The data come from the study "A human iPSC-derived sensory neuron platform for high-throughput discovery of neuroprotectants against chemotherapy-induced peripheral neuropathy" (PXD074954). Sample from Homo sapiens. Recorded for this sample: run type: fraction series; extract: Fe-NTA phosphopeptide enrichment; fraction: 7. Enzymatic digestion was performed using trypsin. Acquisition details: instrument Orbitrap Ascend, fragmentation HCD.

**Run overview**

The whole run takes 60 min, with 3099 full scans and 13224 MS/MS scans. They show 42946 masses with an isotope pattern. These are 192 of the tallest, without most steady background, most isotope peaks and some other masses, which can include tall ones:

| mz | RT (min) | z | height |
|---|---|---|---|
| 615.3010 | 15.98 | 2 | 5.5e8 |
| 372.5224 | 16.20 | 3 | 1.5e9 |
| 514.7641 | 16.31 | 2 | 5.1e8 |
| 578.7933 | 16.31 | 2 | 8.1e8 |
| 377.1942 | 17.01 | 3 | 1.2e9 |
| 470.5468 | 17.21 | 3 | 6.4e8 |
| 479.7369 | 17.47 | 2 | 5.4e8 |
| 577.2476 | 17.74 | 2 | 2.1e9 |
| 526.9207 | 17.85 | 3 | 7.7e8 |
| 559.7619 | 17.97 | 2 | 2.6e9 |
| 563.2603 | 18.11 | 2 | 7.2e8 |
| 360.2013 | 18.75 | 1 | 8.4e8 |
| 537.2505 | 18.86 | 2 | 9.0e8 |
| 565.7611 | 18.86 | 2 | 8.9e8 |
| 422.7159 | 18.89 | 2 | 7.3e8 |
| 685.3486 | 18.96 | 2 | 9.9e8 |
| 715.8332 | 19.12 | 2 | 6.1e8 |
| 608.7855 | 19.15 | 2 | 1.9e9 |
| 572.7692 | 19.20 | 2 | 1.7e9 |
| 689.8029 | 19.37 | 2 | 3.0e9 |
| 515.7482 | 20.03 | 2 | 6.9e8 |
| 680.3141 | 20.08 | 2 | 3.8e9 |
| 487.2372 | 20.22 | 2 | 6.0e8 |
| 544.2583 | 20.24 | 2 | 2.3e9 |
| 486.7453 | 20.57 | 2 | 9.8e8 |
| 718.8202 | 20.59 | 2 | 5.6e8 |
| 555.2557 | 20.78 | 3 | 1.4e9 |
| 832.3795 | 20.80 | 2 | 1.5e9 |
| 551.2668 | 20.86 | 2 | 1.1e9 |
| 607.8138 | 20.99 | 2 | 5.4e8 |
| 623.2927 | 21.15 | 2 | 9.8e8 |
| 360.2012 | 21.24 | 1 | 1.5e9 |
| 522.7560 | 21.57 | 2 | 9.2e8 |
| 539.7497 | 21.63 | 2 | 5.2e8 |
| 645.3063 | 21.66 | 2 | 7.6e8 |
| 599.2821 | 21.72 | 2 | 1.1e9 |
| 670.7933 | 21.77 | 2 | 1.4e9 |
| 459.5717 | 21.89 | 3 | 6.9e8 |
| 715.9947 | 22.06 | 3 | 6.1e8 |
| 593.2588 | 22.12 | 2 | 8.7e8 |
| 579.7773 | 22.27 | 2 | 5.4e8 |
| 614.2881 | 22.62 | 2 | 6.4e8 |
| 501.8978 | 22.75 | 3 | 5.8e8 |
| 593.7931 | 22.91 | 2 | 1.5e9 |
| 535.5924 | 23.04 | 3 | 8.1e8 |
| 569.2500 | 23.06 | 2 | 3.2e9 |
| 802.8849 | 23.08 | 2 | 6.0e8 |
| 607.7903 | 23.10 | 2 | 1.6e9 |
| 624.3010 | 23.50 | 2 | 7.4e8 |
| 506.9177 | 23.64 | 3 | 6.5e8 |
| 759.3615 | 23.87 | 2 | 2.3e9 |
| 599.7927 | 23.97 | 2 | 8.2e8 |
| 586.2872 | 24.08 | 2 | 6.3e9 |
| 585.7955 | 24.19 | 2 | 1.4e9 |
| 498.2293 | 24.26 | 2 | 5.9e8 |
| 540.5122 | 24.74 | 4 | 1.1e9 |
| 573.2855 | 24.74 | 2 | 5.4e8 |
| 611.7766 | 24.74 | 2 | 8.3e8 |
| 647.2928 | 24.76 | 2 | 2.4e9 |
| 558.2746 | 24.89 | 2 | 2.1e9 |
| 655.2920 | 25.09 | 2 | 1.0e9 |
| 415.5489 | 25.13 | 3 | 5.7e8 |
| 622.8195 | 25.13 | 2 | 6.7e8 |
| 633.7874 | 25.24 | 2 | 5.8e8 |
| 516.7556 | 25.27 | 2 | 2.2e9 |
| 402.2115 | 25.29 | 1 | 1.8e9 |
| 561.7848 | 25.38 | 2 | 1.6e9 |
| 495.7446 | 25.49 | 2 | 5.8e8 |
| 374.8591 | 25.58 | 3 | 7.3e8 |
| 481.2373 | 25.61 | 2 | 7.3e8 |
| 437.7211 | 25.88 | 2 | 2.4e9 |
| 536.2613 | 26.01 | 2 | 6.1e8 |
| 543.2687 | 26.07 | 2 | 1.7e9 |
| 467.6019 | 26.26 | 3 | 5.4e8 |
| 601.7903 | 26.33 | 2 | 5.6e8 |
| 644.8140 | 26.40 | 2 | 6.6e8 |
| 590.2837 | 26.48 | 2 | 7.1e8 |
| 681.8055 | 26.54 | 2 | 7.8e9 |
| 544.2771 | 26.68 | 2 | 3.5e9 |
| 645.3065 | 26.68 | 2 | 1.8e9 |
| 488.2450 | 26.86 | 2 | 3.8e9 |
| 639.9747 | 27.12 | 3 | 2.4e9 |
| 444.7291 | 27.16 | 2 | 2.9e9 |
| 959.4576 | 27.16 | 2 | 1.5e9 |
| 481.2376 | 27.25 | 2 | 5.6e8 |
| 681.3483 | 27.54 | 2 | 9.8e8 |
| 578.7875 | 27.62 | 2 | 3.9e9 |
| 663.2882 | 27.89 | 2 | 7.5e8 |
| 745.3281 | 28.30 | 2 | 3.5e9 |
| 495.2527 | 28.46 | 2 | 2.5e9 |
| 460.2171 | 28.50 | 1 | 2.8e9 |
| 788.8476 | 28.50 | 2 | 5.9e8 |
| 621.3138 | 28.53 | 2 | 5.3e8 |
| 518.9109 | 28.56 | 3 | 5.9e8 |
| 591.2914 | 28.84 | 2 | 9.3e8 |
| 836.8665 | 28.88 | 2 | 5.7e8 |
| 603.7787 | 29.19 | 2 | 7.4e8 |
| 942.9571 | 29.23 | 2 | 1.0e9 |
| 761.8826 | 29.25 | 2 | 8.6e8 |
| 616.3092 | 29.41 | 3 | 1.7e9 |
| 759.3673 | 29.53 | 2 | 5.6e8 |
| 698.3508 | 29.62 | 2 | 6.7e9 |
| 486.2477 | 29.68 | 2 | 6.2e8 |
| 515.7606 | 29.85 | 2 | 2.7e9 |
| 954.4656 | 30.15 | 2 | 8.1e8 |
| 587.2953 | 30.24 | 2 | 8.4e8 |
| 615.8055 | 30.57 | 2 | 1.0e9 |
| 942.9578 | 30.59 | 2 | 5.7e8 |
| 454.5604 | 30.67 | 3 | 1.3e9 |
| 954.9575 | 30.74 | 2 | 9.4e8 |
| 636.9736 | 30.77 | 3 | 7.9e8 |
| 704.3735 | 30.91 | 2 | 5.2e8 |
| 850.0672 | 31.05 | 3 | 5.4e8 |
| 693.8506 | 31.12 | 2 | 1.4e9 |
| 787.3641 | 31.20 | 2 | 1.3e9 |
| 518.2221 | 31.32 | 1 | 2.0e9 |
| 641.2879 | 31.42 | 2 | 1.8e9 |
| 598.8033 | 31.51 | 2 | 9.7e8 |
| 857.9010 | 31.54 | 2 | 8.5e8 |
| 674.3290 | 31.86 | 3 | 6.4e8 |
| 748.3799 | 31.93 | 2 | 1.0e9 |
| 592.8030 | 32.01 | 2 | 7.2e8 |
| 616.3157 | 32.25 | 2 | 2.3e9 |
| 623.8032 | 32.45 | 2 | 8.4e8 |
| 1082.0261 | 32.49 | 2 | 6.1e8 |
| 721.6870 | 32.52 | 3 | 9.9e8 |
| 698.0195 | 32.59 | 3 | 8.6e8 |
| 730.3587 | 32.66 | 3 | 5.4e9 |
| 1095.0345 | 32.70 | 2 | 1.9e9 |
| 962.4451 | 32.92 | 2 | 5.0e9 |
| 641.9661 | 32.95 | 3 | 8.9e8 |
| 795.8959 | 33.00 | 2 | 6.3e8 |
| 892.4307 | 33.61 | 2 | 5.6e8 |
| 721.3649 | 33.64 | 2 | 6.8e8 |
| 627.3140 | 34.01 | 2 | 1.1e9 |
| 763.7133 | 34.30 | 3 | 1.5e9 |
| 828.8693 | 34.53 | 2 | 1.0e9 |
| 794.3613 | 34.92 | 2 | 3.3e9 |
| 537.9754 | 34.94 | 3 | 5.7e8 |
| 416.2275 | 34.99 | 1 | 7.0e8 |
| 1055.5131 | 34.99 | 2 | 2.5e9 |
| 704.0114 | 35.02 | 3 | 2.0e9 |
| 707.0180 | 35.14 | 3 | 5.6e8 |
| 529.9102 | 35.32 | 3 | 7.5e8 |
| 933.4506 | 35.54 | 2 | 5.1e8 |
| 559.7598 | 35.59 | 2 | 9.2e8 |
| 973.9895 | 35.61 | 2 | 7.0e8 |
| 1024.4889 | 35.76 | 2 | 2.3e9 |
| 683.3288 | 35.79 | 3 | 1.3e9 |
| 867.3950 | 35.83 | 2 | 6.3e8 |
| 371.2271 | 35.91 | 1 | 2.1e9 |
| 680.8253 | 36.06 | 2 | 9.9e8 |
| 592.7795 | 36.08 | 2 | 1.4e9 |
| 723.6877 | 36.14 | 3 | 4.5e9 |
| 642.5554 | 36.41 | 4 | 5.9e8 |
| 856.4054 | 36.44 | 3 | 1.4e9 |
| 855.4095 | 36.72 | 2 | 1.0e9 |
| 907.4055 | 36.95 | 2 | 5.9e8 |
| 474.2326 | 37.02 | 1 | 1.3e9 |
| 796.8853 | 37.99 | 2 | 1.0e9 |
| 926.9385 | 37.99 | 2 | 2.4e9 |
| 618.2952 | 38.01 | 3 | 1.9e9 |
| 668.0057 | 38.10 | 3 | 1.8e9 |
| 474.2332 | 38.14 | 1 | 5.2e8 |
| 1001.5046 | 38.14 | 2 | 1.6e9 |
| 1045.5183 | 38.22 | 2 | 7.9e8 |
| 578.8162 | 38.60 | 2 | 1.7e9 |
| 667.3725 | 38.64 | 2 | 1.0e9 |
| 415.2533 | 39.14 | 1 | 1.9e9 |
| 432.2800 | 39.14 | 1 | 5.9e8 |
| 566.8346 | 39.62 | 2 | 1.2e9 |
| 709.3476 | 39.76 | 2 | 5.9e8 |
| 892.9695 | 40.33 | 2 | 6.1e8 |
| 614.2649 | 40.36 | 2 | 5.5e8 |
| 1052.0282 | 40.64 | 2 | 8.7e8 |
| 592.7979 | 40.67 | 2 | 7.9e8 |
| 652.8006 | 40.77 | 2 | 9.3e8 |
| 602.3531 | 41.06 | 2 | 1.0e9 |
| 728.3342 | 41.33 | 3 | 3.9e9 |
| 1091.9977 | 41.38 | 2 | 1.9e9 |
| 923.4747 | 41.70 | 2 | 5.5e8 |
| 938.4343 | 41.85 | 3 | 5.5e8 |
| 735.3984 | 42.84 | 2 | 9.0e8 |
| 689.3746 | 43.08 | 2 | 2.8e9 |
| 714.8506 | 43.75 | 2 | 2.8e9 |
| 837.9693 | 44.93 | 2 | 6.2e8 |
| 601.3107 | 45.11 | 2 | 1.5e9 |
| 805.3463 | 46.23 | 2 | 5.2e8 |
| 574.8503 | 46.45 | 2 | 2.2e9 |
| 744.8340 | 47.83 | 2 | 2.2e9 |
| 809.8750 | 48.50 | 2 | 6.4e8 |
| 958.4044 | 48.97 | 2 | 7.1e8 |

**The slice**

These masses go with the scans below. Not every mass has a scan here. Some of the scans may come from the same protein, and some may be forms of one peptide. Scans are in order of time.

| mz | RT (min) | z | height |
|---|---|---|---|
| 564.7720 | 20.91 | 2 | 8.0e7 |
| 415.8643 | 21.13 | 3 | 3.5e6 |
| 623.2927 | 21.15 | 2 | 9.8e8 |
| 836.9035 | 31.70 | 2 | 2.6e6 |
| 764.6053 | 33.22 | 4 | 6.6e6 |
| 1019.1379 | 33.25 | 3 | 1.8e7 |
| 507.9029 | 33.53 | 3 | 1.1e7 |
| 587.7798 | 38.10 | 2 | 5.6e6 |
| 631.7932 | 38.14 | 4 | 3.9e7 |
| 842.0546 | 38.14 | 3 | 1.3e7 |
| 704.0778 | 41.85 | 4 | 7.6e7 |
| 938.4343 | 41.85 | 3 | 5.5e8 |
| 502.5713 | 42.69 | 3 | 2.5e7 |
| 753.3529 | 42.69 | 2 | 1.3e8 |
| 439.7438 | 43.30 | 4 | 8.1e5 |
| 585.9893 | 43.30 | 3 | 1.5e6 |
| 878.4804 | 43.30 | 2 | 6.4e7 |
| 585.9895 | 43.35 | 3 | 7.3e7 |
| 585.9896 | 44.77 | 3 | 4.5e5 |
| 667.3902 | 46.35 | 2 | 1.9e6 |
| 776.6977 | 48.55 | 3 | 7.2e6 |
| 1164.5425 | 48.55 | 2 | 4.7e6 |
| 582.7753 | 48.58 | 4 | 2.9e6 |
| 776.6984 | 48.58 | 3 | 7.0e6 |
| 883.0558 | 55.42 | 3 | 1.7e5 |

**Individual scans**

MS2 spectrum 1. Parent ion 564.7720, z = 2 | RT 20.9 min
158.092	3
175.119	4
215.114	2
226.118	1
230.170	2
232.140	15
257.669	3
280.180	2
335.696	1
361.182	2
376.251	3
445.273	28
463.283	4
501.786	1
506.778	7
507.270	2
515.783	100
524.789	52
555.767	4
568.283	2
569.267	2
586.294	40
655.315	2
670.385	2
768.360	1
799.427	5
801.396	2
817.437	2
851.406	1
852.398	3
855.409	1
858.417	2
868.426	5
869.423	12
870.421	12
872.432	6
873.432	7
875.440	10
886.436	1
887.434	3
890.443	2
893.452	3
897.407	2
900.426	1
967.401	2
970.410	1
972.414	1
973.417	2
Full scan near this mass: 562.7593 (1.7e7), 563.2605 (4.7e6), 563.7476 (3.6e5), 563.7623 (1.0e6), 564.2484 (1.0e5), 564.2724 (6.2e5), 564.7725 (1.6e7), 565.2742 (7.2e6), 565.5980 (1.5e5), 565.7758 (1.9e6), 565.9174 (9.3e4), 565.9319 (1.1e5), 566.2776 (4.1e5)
Best match: [TMTpro]-AS[Phospho]PQEGR, high
Fragment matches: 515.78: parent-H3PO4^2, 586.29: y5, 445.27: b2-H3PO4, 232.14: y2, 799.43: b5-H3PO4, 555.77: parent-H2O^2, 175.12: y1, 376.25: b1, 158.09: y1-NH3, 361.18: y3, 897.41: b5, 670.39: b4-H3PO4, 568.28: y5-H2O, 655.32: y6-H3PO4, 215.11: y2-NH3, 569.27: y5-NH3, 226.12: internal-PQ, 768.36: b4

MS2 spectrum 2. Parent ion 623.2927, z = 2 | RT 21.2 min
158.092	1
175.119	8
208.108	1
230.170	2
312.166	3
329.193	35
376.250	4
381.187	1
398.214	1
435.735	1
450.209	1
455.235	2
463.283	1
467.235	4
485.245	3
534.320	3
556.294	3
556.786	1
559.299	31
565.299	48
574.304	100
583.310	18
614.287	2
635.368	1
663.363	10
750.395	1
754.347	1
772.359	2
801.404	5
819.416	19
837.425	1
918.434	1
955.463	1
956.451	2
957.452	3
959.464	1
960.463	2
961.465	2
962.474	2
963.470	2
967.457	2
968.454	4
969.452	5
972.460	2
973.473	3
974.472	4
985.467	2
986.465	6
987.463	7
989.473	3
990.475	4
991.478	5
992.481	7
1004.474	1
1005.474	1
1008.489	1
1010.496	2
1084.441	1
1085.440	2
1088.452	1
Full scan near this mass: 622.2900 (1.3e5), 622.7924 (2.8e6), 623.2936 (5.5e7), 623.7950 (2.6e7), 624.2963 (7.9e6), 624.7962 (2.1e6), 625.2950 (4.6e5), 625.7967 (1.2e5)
Best match: [TMTpro]-ASAESS[Phospho]PGR, high
Fragment matches: 574.30: parent-H3PO4^2, 329.19: y3, 819.42: b6-H3PO4, 663.36: b4, 175.12: y1, 376.25: b1, 485.25: y5-H3PO4, 312.17: y3-NH3, 534.32: b3, 614.29: parent-H2O^2, 772.36: y8-H3PO4, 750.40: b5, 158.09: y1-NH3, 463.28: b2, 635.37: a4, 398.21: y4-H3PO4

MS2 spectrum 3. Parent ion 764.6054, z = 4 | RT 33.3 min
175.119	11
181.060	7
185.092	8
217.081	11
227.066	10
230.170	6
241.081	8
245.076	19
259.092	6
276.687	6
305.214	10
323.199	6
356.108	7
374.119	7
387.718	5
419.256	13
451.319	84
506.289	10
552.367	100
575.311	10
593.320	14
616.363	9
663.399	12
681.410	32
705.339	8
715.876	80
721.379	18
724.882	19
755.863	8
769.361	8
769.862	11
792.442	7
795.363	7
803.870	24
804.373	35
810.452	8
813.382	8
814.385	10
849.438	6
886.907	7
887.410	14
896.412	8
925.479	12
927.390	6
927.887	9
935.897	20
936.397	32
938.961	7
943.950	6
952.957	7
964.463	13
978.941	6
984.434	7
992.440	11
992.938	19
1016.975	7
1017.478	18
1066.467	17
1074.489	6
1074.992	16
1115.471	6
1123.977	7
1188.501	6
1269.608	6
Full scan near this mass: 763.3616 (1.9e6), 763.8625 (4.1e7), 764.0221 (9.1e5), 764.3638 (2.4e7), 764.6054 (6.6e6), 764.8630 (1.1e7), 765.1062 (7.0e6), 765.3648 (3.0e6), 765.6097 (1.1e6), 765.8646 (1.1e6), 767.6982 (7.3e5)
Best match: [TMTpro]-NSSQQDNSSRES[Phospho]PSLEDEETK[TMTpro], fairly high
Fragment matches: 552.37: y2, 451.32: y1, 804.37: b12-H3PO4^2 13C, 681.41: y3, 936.40: b14-NH3^2, 803.87: b12-H3PO4^2, 935.90: b14-H2O^2, 992.94: b15-NH3^2, 245.08: internal-ED, 721.38: b4, 593.32: b3, 419.26: b1, 964.46: b6, 663.40: y3-H2O, 925.48: y5, 992.44: b15-H2O^2, 769.86: b11^2 13C, 217.08: internal-ED-CO, 506.29: b2, 575.31: b3-H2O, 227.07: internal-ED-H2O, 305.21: whole tag, 810.45: y4, 769.36: b11^2, 241.08: internal-EE-H2O, 185.09: internal-PS, 374.12: internal-EDE, 1016.98: b16-H3PO4^2, 356.11: internal-EDE-H2O, 792.44: y4-H2O, 259.09: internal-EE, 276.69: y2^2, 849.44: b5, 1074.49: b17-H3PO4^2

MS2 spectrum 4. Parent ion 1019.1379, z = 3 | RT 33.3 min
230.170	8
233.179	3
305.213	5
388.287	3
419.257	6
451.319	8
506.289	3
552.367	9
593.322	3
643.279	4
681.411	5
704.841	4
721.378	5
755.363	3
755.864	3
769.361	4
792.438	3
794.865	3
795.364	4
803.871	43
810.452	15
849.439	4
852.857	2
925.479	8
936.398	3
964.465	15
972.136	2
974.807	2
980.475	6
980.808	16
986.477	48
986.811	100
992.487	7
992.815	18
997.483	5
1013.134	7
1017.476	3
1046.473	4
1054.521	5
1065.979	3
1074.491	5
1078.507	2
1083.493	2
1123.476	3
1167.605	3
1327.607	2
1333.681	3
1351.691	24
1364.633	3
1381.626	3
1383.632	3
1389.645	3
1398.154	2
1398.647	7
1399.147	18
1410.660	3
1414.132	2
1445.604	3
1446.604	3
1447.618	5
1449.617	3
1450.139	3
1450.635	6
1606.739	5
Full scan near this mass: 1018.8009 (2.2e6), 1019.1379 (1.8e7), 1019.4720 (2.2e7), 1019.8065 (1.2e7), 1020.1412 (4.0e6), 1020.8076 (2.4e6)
The same neutral mass as scan 3, at another charge and at about the same time. Recurring here: scan 3's b5, b6, b11^2, y1, y2, y3, y4 and y5.
Best match: [TMTpro]-NSSQQDNSSRES[Phospho]PSLEDEETK[TMTpro], high
Fragment matches: 986.81: parent-H3PO4^3 13C, 986.48: parent-H3PO4^3, 803.87: b12-H3PO4^2, 1351.69: y9, 810.45: y4, 964.47: b6, 552.37: y2, 451.32: y1, 925.48: y5, 1013.13: parent-H2O^3, 419.26: b1, 1606.74: b12-H3PO4, 1054.52: y6, 681.41: y3, 997.48: y15-H3PO4^2, 721.38: b4, 1074.49: b17-H3PO4^2, 305.21: whole tag, 769.36: b11^2, 704.84: b10^2, 849.44: b5, 1046.47: y15^2, 506.29: b2, 1123.48: b17^2, 1333.68: y9-H2O, 1167.61: y7, 792.44: y4-H2O, 593.32: b3, 936.40: b14-NH3^2, 852.86: b12^2, 1078.51: b7

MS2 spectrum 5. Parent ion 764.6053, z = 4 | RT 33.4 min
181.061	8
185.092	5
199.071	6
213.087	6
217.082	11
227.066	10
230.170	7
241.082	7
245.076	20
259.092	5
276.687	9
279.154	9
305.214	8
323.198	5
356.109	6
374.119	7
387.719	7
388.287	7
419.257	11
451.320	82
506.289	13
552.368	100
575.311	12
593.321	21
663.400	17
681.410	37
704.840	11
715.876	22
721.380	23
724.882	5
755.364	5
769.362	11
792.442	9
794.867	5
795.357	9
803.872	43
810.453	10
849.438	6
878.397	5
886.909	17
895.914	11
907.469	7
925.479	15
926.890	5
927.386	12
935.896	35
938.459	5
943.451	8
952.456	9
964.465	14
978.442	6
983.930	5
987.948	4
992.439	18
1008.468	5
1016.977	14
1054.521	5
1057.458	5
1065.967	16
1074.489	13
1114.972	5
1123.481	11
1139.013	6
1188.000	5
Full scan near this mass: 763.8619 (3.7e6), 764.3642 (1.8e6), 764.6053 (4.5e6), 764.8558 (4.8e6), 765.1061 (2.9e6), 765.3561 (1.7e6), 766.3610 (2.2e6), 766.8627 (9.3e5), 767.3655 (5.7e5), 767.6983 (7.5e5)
Same neutral mass as scan 4, at another charge and at about the same time. The peaks in common include scan 4's b11^2, b17^2, y1, y2, y3, y4, y5 and y6.
Best match: [TMTpro]-NSSQQDNSSRES[Phospho]PSLEDEETK[TMTpro], fairly high
Fragment matches: 552.37: y2, 451.32: y1, 803.87: b12-H3PO4^2, 681.41: y3, 935.90: b14-H2O^2, 721.38: b4, 593.32: b3, 245.08: internal-ED, 992.44: b15-H2O^2, 663.40: y3-H2O, 1065.97: b16^2, 925.48: y5, 964.47: b6, 1016.98: b16-H3PO4^2, 506.29: b2, 1074.49: b17-H3PO4^2, 575.31: b3-H2O, 419.26: b1, 895.91: b14-H3PO4^2, 704.84: b10^2, 217.08: internal-ED-CO, 1123.48: b17^2, 769.36: b11^2, 227.07: internal-ED-H2O, 810.45: y4, 952.46: b15-H3PO4^2, 276.69: y2^2, 792.44: y4-H2O, 305.21: whole tag, 907.47: y5-H2O, 241.08: internal-EE-H2O, 374.12: internal-EDE, 849.44: b5, 1139.01: b18-H3PO4^2, 356.11: internal-EDE-H2O, 1188.00: b18^2, 259.09: internal-EE, 185.09: internal-PS, 1057.46: b16-NH3^2, 1114.97: b17-NH3^2, 1054.52: y6

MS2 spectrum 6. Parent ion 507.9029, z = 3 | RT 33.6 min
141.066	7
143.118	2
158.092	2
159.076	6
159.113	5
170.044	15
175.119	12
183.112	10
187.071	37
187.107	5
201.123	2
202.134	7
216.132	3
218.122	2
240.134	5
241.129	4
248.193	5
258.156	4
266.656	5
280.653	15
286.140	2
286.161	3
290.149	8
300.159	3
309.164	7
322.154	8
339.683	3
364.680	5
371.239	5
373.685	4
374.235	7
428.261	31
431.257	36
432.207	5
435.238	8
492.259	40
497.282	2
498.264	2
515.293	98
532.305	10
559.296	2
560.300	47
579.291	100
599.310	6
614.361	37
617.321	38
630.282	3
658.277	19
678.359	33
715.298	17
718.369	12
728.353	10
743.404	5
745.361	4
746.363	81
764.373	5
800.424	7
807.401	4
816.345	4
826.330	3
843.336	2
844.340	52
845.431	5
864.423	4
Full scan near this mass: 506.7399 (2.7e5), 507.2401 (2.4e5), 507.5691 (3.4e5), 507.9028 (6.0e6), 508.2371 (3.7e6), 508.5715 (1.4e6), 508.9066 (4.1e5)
Best match: [TMTpro]-S[Phospho]GEGEVSGLM[Oxidation]R, high
Fragment matches: 579.29: y5, 515.29: y5-CH4SO, 746.36: b5-H3PO4, 844.34: b5, 560.30: b3-H3PO4, 492.26: y4, 617.32: b4-H3PO4, 614.36: y6-CH4SO, 187.07: internal-GE, 431.26: b2-H3PO4, 678.36: y6, 428.26: y4-CH4SO, 658.28: b3, 715.30: b4, 175.12: y1, 322.15: y2, 290.15: y5^2, 435.24: y3, 800.42: y8-CH4SO, 159.08: internal-GE-CO, 187.11: internal-VS, 743.40: y7-CH4SO, 371.24: y3-CH4SO, 159.11: internal-VS-CO, 845.43: b6-H3PO4, 816.35: a5, 258.16: y2-CH4SO, 864.42: y8, 807.40: y7, 630.28: a3, 339.68: y6^2, 826.33: b5-H2O, 218.12: y3^2, 286.14: internal-GEV, 158.09: y1-NH3

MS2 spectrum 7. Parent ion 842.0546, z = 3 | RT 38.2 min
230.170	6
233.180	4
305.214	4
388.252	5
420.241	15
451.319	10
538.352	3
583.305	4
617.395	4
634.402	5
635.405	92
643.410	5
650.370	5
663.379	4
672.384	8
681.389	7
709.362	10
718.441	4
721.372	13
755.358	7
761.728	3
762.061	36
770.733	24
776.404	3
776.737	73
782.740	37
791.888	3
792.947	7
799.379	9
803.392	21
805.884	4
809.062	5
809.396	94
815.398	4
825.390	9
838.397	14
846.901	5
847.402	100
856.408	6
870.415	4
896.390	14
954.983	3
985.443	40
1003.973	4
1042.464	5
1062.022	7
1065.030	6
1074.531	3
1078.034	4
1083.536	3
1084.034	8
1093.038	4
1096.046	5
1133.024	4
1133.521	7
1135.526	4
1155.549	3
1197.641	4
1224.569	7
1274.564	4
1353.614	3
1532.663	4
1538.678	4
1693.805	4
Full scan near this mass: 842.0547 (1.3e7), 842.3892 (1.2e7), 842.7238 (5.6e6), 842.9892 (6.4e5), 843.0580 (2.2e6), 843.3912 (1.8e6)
Best match: [TMTpro]-DYSEADGLS[Phospho]ERTT[Phospho]PSK[TMTpro], fairly high / [TMTpro]-DYSEADGLSERT[Phospho]T[Phospho]PSK[TMTpro], very low
Fragment matches for the first candidate: 809.40: parent-H3PO4^3, 635.41: y3, 985.44: b6, 420.24: b1, 896.39: b13-H3PO4^2, 721.37: y10-H3PO4^2, 451.32: y1, 799.38: b4, 755.36: b11-H3PO4^2, 1224.57: b9-H3PO4, 1042.46: b7, 583.31: b2, 617.40: y3-H2O, 305.21: whole tag, 870.42: b5, 718.44: y4-H3PO4, 805.88: b12-H3PO4^2, 1003.97: y15-H3PO4^2, 1353.61: b10-H3PO4, 1155.55: b8, 538.35: y2

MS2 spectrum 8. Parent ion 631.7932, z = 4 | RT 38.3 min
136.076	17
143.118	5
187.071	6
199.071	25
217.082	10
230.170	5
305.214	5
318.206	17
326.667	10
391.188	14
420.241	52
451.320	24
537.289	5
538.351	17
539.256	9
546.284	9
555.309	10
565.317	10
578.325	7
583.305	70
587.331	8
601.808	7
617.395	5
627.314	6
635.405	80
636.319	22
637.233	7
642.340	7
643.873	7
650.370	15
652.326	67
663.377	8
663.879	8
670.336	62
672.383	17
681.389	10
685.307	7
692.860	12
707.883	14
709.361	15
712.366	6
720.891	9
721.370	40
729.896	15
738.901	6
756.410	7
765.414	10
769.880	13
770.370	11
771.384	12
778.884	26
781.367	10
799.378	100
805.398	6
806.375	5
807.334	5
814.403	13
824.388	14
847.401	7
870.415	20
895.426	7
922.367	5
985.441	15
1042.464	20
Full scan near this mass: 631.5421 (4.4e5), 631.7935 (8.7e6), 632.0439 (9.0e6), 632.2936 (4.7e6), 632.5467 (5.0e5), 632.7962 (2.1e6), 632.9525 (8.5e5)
Same neutral mass as scan 7, in a different charge state and at about the same time. The peaks in common include that scan's b2, b4, b5, b6, b7, y1, y2 and y3.
Best match: [TMTpro]-DYSEADGLS[Phospho]ERTT[Phospho]PSK[TMTpro], medium / [TMTpro]-DYSEADGLS[Phospho]ERT[Phospho]TPSK[TMTpro], very low / [TMTpro]-DYSEADGLSERT[Phospho]T[Phospho]PSK[TMTpro], very low
Fragment matches for the first candidate: 799.38: b4, 635.41: y3, 583.31: b2, 652.33: b3-H2O, 670.34: b3, 420.24: b1, 721.37: y10-H3PO4^2, 778.88: y11-H3PO4^2, 199.07: internal-SE-H2O, 451.32: y1, 636.32: y8-H3PO4^2, 1042.46: b7, 870.42: b5, 136.08: Imm-Y, 318.21: y3^2, 538.35: y2, 985.44: b6, 814.40: y12-H3PO4^2, 771.38: a4, 692.86: y9-H3PO4^2, 555.31: a2, 217.08: internal-SE, 781.37: b4-H2O, 685.31: y8^2, 642.34: a3, 601.81: y7^2, 187.07: internal-AD, 537.29: y6^2, 305.21: whole tag, 617.40: y3-H2O

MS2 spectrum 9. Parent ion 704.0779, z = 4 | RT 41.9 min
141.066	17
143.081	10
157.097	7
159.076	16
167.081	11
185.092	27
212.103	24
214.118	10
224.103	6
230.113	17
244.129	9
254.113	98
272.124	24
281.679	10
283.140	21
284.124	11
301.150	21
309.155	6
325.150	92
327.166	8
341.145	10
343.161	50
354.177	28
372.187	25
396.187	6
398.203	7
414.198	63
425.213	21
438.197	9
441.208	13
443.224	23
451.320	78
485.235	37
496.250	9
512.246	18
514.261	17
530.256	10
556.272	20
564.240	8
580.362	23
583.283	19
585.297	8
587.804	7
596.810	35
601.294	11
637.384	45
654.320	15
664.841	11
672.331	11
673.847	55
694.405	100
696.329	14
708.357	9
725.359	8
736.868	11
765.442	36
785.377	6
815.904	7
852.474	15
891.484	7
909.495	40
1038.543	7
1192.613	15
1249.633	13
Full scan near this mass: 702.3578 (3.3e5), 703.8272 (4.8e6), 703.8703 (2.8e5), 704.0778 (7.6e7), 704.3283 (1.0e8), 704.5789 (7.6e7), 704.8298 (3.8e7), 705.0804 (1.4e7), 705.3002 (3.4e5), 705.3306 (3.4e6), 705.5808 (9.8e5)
Best match: [Acetyl]-AASAAAASAAAASAASGS[Phospho]PGPGEGSAGGEK[TMTpro], fairly high
Fragment matches: 694.41: y4, 254.11: b3-H2O, 325.15: b4-H2O, 451.32: y1, 414.20: b5, 673.85: y12^2, 343.16: b4, 637.38: y3, 909.50: y7, 485.24: b6, 765.44: y5, 596.81: y10^2, 185.09: b2, 272.12: b3, 212.10: internal-GPG, 580.36: y2, 301.15: internal-ASAA, 556.27: b7, 230.11: internal-ASA, 141.07: internal-AS-H2O, 159.08: internal-AS, 1192.61: y10, 852.47: y6, 696.33: b9-H2O, 1249.63: y11, 664.84: y12-H2O^2, 736.87: y14-H3PO4^2, 167.08: b2-H2O, 284.12: internal-PGE, 341.15: internal-GPGE, 281.68: y2-H2O^2, 143.08: internal-AA, 214.12: internal-AAA, 438.20: internal-PGPGE, 244.13: a3, 708.36: y13-H3PO4^2, 815.90: y16-H3PO4^2, 1038.54: y8, 157.10: a2, 587.80: y10-H2O^2, 891.48: y7-H2O, 396.19: b5-H2O, 785.38: b10, 309.16: internal-PGPG

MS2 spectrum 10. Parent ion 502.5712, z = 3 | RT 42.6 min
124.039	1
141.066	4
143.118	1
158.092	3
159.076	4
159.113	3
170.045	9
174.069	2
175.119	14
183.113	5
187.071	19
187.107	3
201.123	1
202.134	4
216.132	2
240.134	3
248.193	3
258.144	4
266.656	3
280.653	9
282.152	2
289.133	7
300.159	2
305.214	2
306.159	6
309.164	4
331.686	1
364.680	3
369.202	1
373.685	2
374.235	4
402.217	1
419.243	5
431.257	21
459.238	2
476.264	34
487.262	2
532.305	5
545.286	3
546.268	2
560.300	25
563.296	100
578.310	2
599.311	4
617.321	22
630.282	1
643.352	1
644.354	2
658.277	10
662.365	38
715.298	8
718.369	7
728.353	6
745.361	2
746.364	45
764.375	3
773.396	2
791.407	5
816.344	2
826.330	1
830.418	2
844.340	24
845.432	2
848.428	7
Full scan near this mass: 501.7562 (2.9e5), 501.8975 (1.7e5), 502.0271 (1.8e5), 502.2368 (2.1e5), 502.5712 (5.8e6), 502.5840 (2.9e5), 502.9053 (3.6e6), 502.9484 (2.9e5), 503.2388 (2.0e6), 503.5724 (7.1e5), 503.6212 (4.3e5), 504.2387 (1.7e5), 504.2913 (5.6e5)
Compared with scan 6, the neutral mass is about 16.00 Da lighter. Recurring here: scan 6's b3, b4, b5 and y1. Moved by the same mass, divided by the ion's charge: that scan's y2 to 306.16, y3 to 419.24, y4 to 476.26, y5 to 563.30, y5^2 to 282.15.
Best match: [TMTpro]-S[Phospho]GEGEVSGLMR, high
Fragment matches: 563.30: y5, 746.36: b5-H3PO4, 662.37: y6, 476.26: y4, 560.30: b3-H3PO4, 844.34: b5, 617.32: b4-H3PO4, 431.26: b2-H3PO4, 187.07: internal-GE, 175.12: y1, 658.28: b3, 715.30: b4, 289.13: y2-NH3, 848.43: y8, 306.16: y2, 419.24: y3, 791.41: y7, 159.08: internal-GE-CO, 258.14: internal-SGL, 187.11: internal-VS, 158.09: y1-NH3, 545.29: y5-H2O, 159.11: internal-VS-CO, 240.13: internal-SGL-H2O, 546.27: y5-NH3, 644.35: y6-H2O, 845.43: b6-H3PO4, 773.40: y7-H2O, 816.34: a5, 830.42: y8-H2O, 282.15: y5^2, 459.24: y4-NH3, 305.21: whole tag, 630.28: a3, 402.22: y3-NH3, 826.33: b5-H2O, 331.69: y6^2

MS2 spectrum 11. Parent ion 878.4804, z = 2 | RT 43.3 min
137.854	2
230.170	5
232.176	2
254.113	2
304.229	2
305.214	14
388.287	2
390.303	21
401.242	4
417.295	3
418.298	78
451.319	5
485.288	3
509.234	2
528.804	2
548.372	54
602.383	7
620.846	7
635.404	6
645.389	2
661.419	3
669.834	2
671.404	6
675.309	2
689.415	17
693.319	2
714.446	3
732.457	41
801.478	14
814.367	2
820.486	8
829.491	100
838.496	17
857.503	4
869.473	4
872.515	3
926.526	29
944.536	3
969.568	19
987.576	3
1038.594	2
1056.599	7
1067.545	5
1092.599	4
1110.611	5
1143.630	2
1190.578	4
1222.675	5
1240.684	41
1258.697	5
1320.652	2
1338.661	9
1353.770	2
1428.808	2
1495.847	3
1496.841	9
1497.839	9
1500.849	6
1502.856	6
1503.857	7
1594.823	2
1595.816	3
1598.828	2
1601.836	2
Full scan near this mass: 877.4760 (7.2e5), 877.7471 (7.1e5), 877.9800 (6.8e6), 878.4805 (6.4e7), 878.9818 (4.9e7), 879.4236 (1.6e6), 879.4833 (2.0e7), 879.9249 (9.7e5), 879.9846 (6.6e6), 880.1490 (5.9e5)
Best match: [TMTpro]-LPSSPAS[Phospho]PSPK[TMTpro], high
Fragment matches: 829.49: parent-H3PO4^2, 418.30: b1, 548.37: y2, 732.46: y4, 1240.68: y10-H3PO4, 926.53: b7-H3PO4, 390.30: a1, 969.57: y7-H3PO4, 689.42: b4, 305.21: whole tag, 801.48: y5-H3PO4, 1338.66: y10, 620.85: y10-H3PO4^2, 1056.60: y8-H3PO4, 602.38: b3, 671.40: b4-H2O, 635.40: y3, 1067.55: y7, 1110.61: b9-H3PO4, 451.32: y1, 1190.58: b9-H2O, 401.24: y5-H3PO4^2, 857.50: b6, 869.47: parent-H2O^2, 485.29: y7-H3PO4^2, 872.52: y6-H3PO4, 714.45: y4-H2O, 661.42: a4, 1143.63: y9-H3PO4, 669.83: y10^2, 528.80: y8-H3PO4^2, 1320.65: y10-H2O

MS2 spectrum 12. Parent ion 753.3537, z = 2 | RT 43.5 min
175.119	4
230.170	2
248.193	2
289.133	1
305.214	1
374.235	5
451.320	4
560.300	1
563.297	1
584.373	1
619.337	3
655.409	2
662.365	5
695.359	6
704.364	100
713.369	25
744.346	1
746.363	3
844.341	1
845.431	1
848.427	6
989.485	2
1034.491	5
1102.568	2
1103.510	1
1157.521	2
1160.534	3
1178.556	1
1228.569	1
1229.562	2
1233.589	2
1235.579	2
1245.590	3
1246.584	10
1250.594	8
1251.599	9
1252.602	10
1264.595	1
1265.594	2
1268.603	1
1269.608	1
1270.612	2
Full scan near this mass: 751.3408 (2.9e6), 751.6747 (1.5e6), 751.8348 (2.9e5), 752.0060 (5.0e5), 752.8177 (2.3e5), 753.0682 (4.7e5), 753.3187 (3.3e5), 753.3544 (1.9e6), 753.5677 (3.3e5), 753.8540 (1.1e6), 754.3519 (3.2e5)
Same neutral mass as scan 10, at another charge. Shared peaks include that scan's b5, y1, y5, y6 and y8.
Best match: [TMTpro]-S[Phospho]GEGEVSGLMR, high
Fragment matches: 704.36: parent-H3PO4^2, 848.43: y8, 1034.49: y10, 662.37: y6, 175.12: y1, 746.36: b5-H3PO4, 1102.57: b9-H3PO4, 989.49: b8-H3PO4, 305.21: whole tag, 744.35: parent-H2O^2, 289.13: y2-NH3, 845.43: b6-H3PO4, 560.30: b3-H3PO4, 563.30: y5, 844.34: b5

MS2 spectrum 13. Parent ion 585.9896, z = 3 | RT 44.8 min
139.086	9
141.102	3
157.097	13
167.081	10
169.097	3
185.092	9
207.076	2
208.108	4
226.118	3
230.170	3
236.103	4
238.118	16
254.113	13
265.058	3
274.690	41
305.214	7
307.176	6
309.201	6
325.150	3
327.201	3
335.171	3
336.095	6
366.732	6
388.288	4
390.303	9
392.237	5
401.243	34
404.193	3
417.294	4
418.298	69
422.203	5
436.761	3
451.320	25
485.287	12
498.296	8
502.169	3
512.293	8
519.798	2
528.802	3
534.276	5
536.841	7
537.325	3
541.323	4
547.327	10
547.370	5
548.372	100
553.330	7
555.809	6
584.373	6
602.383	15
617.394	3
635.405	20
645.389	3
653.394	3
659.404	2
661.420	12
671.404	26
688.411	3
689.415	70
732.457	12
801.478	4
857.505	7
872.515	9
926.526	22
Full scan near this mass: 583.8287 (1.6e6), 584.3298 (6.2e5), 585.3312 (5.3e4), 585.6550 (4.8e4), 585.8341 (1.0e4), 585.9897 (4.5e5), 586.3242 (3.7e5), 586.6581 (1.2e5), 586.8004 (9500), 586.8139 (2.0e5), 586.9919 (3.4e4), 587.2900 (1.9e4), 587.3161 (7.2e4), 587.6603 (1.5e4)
Same neutral mass as scan 11, at another charge. Shared peaks include that scan's b1, b3, b4, b6, y1, y2, y3 and y4.
Best match: [TMTpro]-LPSSPAS[Phospho]PSPK[TMTpro], high
Fragment matches: 548.37: y2, 689.42: b4, 418.30: b1, 274.69: y2^2, 401.24: y5-H3PO4^2, 671.40: b4-H2O, 451.32: y1, 926.53: b7-H3PO4, 635.41: y3, 602.38: b3, 157.10: internal-PS-CO, 732.46: y4, 661.42: a4, 485.29: y7-H3PO4^2, 167.08: internal-PS-H2O, 185.09: internal-PS, 872.52: y6-H3PO4, 390.30: a1, 857.51: b6, 553.33: parent-H3PO4^3, 305.21: whole tag, 366.73: y4^2, 336.10: internal-PAS[Phospho], 584.37: b3-H2O, 309.20: y3-H2O^2, 534.28: y7^2, 801.48: y5-H3PO4, 617.39: y3-H2O, 265.06: internal-S[Phospho]P, 169.10: internal-PA, 436.76: y6-H3PO4^2, 141.10: internal-PA-CO, 528.80: y8-H3PO4^2

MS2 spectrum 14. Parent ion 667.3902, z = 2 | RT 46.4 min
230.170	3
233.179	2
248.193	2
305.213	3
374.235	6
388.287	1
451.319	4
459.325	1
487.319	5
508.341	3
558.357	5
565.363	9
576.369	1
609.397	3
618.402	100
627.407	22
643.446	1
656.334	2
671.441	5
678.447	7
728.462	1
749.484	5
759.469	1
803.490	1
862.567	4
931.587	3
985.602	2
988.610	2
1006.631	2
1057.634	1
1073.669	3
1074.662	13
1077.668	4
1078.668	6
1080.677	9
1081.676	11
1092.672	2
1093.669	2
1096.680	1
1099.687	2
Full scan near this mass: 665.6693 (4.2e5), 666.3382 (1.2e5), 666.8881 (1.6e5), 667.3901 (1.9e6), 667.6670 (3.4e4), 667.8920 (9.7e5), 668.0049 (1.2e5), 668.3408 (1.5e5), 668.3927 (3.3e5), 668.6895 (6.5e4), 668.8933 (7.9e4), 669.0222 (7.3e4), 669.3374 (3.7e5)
Best match: [TMTpro]-S[Phospho]LALGGK[TMTpro], high
Fragment matches: 618.40: parent-H3PO4^2, 565.36: y3, 678.45: y4, 487.32: b2-H3PO4, 558.36: b3-H3PO4, 671.44: b4-H3PO4, 749.48: y5, 451.32: y1, 862.57: y6, 508.34: y2, 305.21: whole tag, 656.33: b3, 728.46: b5-H3PO4

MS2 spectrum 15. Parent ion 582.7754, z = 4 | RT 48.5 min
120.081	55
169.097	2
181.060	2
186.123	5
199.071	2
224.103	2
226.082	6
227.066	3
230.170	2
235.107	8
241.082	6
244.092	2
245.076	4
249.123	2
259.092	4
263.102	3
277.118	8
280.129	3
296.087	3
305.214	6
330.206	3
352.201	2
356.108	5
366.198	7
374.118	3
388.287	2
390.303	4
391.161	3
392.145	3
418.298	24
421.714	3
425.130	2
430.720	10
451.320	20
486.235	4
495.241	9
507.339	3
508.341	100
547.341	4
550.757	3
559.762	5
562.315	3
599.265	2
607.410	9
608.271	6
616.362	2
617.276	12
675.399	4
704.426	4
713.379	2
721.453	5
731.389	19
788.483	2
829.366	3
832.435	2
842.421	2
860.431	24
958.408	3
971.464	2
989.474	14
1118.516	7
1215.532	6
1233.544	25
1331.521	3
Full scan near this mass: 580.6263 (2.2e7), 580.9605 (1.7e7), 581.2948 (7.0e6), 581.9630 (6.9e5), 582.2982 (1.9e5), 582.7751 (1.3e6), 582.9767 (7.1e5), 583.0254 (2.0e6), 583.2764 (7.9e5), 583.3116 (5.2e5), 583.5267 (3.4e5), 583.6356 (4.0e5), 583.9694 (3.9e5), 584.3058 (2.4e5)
Best match: [TMTpro]-IES[Phospho]DEEEDFENVGK[TMTpro], high
Fragment matches: 508.34: y2, 120.08: Imm-F, 1233.54: b8-H3PO4, 418.30: b1, 860.43: b5-H3PO4, 451.32: y1, 731.39: b4-H3PO4, 989.47: b6-H3PO4, 607.41: y3, 235.11: internal-DF-CO, 277.12: internal-FE, 1118.52: b7-H3PO4, 305.21: whole tag, 226.08: internal-EN-H2O, 241.08: internal-EE-H2O, 721.45: y4, 356.11: internal-DEE-H2O, 245.08: internal-DE, 547.34: b2, 259.09: internal-EE, 704.43: y4-NH3, 390.30: a1, 392.15: internal-EDF, 227.07: internal-DE-H2O, 829.37: b4, 958.41: b5, 263.10: internal-DF, 1331.52: b8, 391.16: internal-FEN, 374.12: internal-DEE, 244.09: internal-EN, 249.12: internal-FE-CO, 616.36: b3-H3PO4

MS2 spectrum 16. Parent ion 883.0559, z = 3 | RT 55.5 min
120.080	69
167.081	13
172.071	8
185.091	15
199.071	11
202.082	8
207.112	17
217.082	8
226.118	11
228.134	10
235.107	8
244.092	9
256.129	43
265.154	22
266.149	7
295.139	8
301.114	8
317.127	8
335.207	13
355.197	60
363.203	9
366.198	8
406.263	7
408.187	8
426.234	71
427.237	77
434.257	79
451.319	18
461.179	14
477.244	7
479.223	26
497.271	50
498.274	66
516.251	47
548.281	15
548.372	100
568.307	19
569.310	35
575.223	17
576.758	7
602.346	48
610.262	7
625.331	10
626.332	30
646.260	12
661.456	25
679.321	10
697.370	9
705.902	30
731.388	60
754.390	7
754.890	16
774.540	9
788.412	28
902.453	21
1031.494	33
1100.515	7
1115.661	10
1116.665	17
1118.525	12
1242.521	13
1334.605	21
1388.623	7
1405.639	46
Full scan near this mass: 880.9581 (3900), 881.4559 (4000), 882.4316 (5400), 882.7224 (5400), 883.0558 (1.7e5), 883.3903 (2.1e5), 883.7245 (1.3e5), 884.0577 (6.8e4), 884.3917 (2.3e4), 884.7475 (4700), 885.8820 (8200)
Best match: [TMTpro]-EPAEGNESSEAPS[Phospho]PVNAMNSFV, medium / [TMTpro]-EPAEGNESSEAPSPVNAMNS[Phospho]FV, very low
Fragment matches for the first candidate: 434.26: b1, 120.08: Imm-F, 731.39: b4, 602.35: b3, 1405.64: b11, 1031.49: b7, 788.41: b5, 265.15: y2, 902.45: b6, 1334.61: b10, 575.22: internal-PS[Phospho]PVN, 461.18: internal-PS[Phospho]PV, 1242.52: y11, 646.26: internal-PS[Phospho]PVNA, 1118.53: b8, 301.11: internal-EGN, 317.13: internal-NAM, 1388.62: b11-NH3, 406.26: a1, 1100.52: b8-H2O

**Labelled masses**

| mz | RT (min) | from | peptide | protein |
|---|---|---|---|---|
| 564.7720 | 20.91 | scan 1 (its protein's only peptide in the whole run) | [TMTpro]-AS[Phospho]PQEGR | PRUNE2 (rests on one peptide) |
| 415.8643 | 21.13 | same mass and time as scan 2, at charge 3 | [TMTpro]-ASAESS[Phospho]PGR | ARHGAP39 |
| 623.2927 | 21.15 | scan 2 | [TMTpro]-ASAESS[Phospho]PGR | ARHGAP39 |
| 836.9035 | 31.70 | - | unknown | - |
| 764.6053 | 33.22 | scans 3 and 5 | [TMTpro]-NSSQQDNSSRES[Phospho]PSLEDEETK[TMTpro] | RSF1 |
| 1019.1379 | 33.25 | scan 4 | [TMTpro]-NSSQQDNSSRES[Phospho]PSLEDEETK[TMTpro] | RSF1 |
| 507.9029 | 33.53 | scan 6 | [TMTpro]-S[Phospho]GEGEVSGLM[Oxidation]R | TRIM28 |
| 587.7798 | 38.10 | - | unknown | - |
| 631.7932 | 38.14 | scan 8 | [TMTpro]-DYSEADGLS[Phospho]ERTT[Phospho]PSK[TMTpro] (site uncertain) | EPB41L1 |
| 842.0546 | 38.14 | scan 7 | [TMTpro]-DYSEADGLS[Phospho]ERTT[Phospho]PSK[TMTpro] (site uncertain) | EPB41L1 |
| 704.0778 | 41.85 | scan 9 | [Acetyl]-AASAAAASAAAASAASGS[Phospho]PGPGEGSAGGEK[TMTpro] | TRIM28 |
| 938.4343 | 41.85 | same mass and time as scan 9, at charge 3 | [Acetyl]-AASAAAASAAAASAASGS[Phospho]PGPGEGSAGGEK[TMTpro] | TRIM28 |
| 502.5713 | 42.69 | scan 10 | [TMTpro]-S[Phospho]GEGEVSGLMR | TRIM28 |
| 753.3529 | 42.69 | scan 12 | [TMTpro]-S[Phospho]GEGEVSGLMR | TRIM28 |
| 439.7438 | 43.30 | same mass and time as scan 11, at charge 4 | [TMTpro]-LPSSPAS[Phospho]PSPK[TMTpro] | EPB41L1 |
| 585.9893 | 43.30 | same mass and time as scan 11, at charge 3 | [TMTpro]-LPSSPAS[Phospho]PSPK[TMTpro] | EPB41L1 |
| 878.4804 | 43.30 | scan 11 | [TMTpro]-LPSSPAS[Phospho]PSPK[TMTpro] | EPB41L1 |
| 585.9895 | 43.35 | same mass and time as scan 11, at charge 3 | [TMTpro]-LPSSPAS[Phospho]PSPK[TMTpro] | EPB41L1 |
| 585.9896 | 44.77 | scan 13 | [TMTpro]-LPSSPAS[Phospho]PSPK[TMTpro] | EPB41L1 |
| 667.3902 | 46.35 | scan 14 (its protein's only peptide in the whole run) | [TMTpro]-S[Phospho]LALGGK[TMTpro] | PYCR2 (rests on one peptide) |
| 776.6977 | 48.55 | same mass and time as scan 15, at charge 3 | [TMTpro]-IES[Phospho]DEEEDFENVGK[TMTpro] | RSF1 |
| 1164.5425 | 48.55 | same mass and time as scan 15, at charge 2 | [TMTpro]-IES[Phospho]DEEEDFENVGK[TMTpro] | RSF1 |
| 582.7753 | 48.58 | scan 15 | [TMTpro]-IES[Phospho]DEEEDFENVGK[TMTpro] | RSF1 |
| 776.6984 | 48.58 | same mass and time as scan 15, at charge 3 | [TMTpro]-IES[Phospho]DEEEDFENVGK[TMTpro] | RSF1 |
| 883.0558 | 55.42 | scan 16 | [TMTpro]-EPAEGNESSEAPS[Phospho]PVNAMNSFV (site uncertain) | NRCAM |

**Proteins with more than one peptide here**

- Scans 3, 4, 5 and 15: 2 peptides of Remodeling and spacing factor 1 (RSF1, Q96T23). These scans cover residues 216-236 and 1343-1356 of its 1441 residues.
- Scans 6, 9, 10 and 12: 2 peptides of Transcription intermediary factor 1-beta (TRIM28, Q13263). These scans cover residues 2-31 and 473-483 of its 835 residues.
- Scans 7, 8, 11 and 13: 2 peptides of Band 4.1-like protein 1 (EPB41L1, Q9H4G0). These scans cover residues 67-82 and 538-548 of its 881 residues.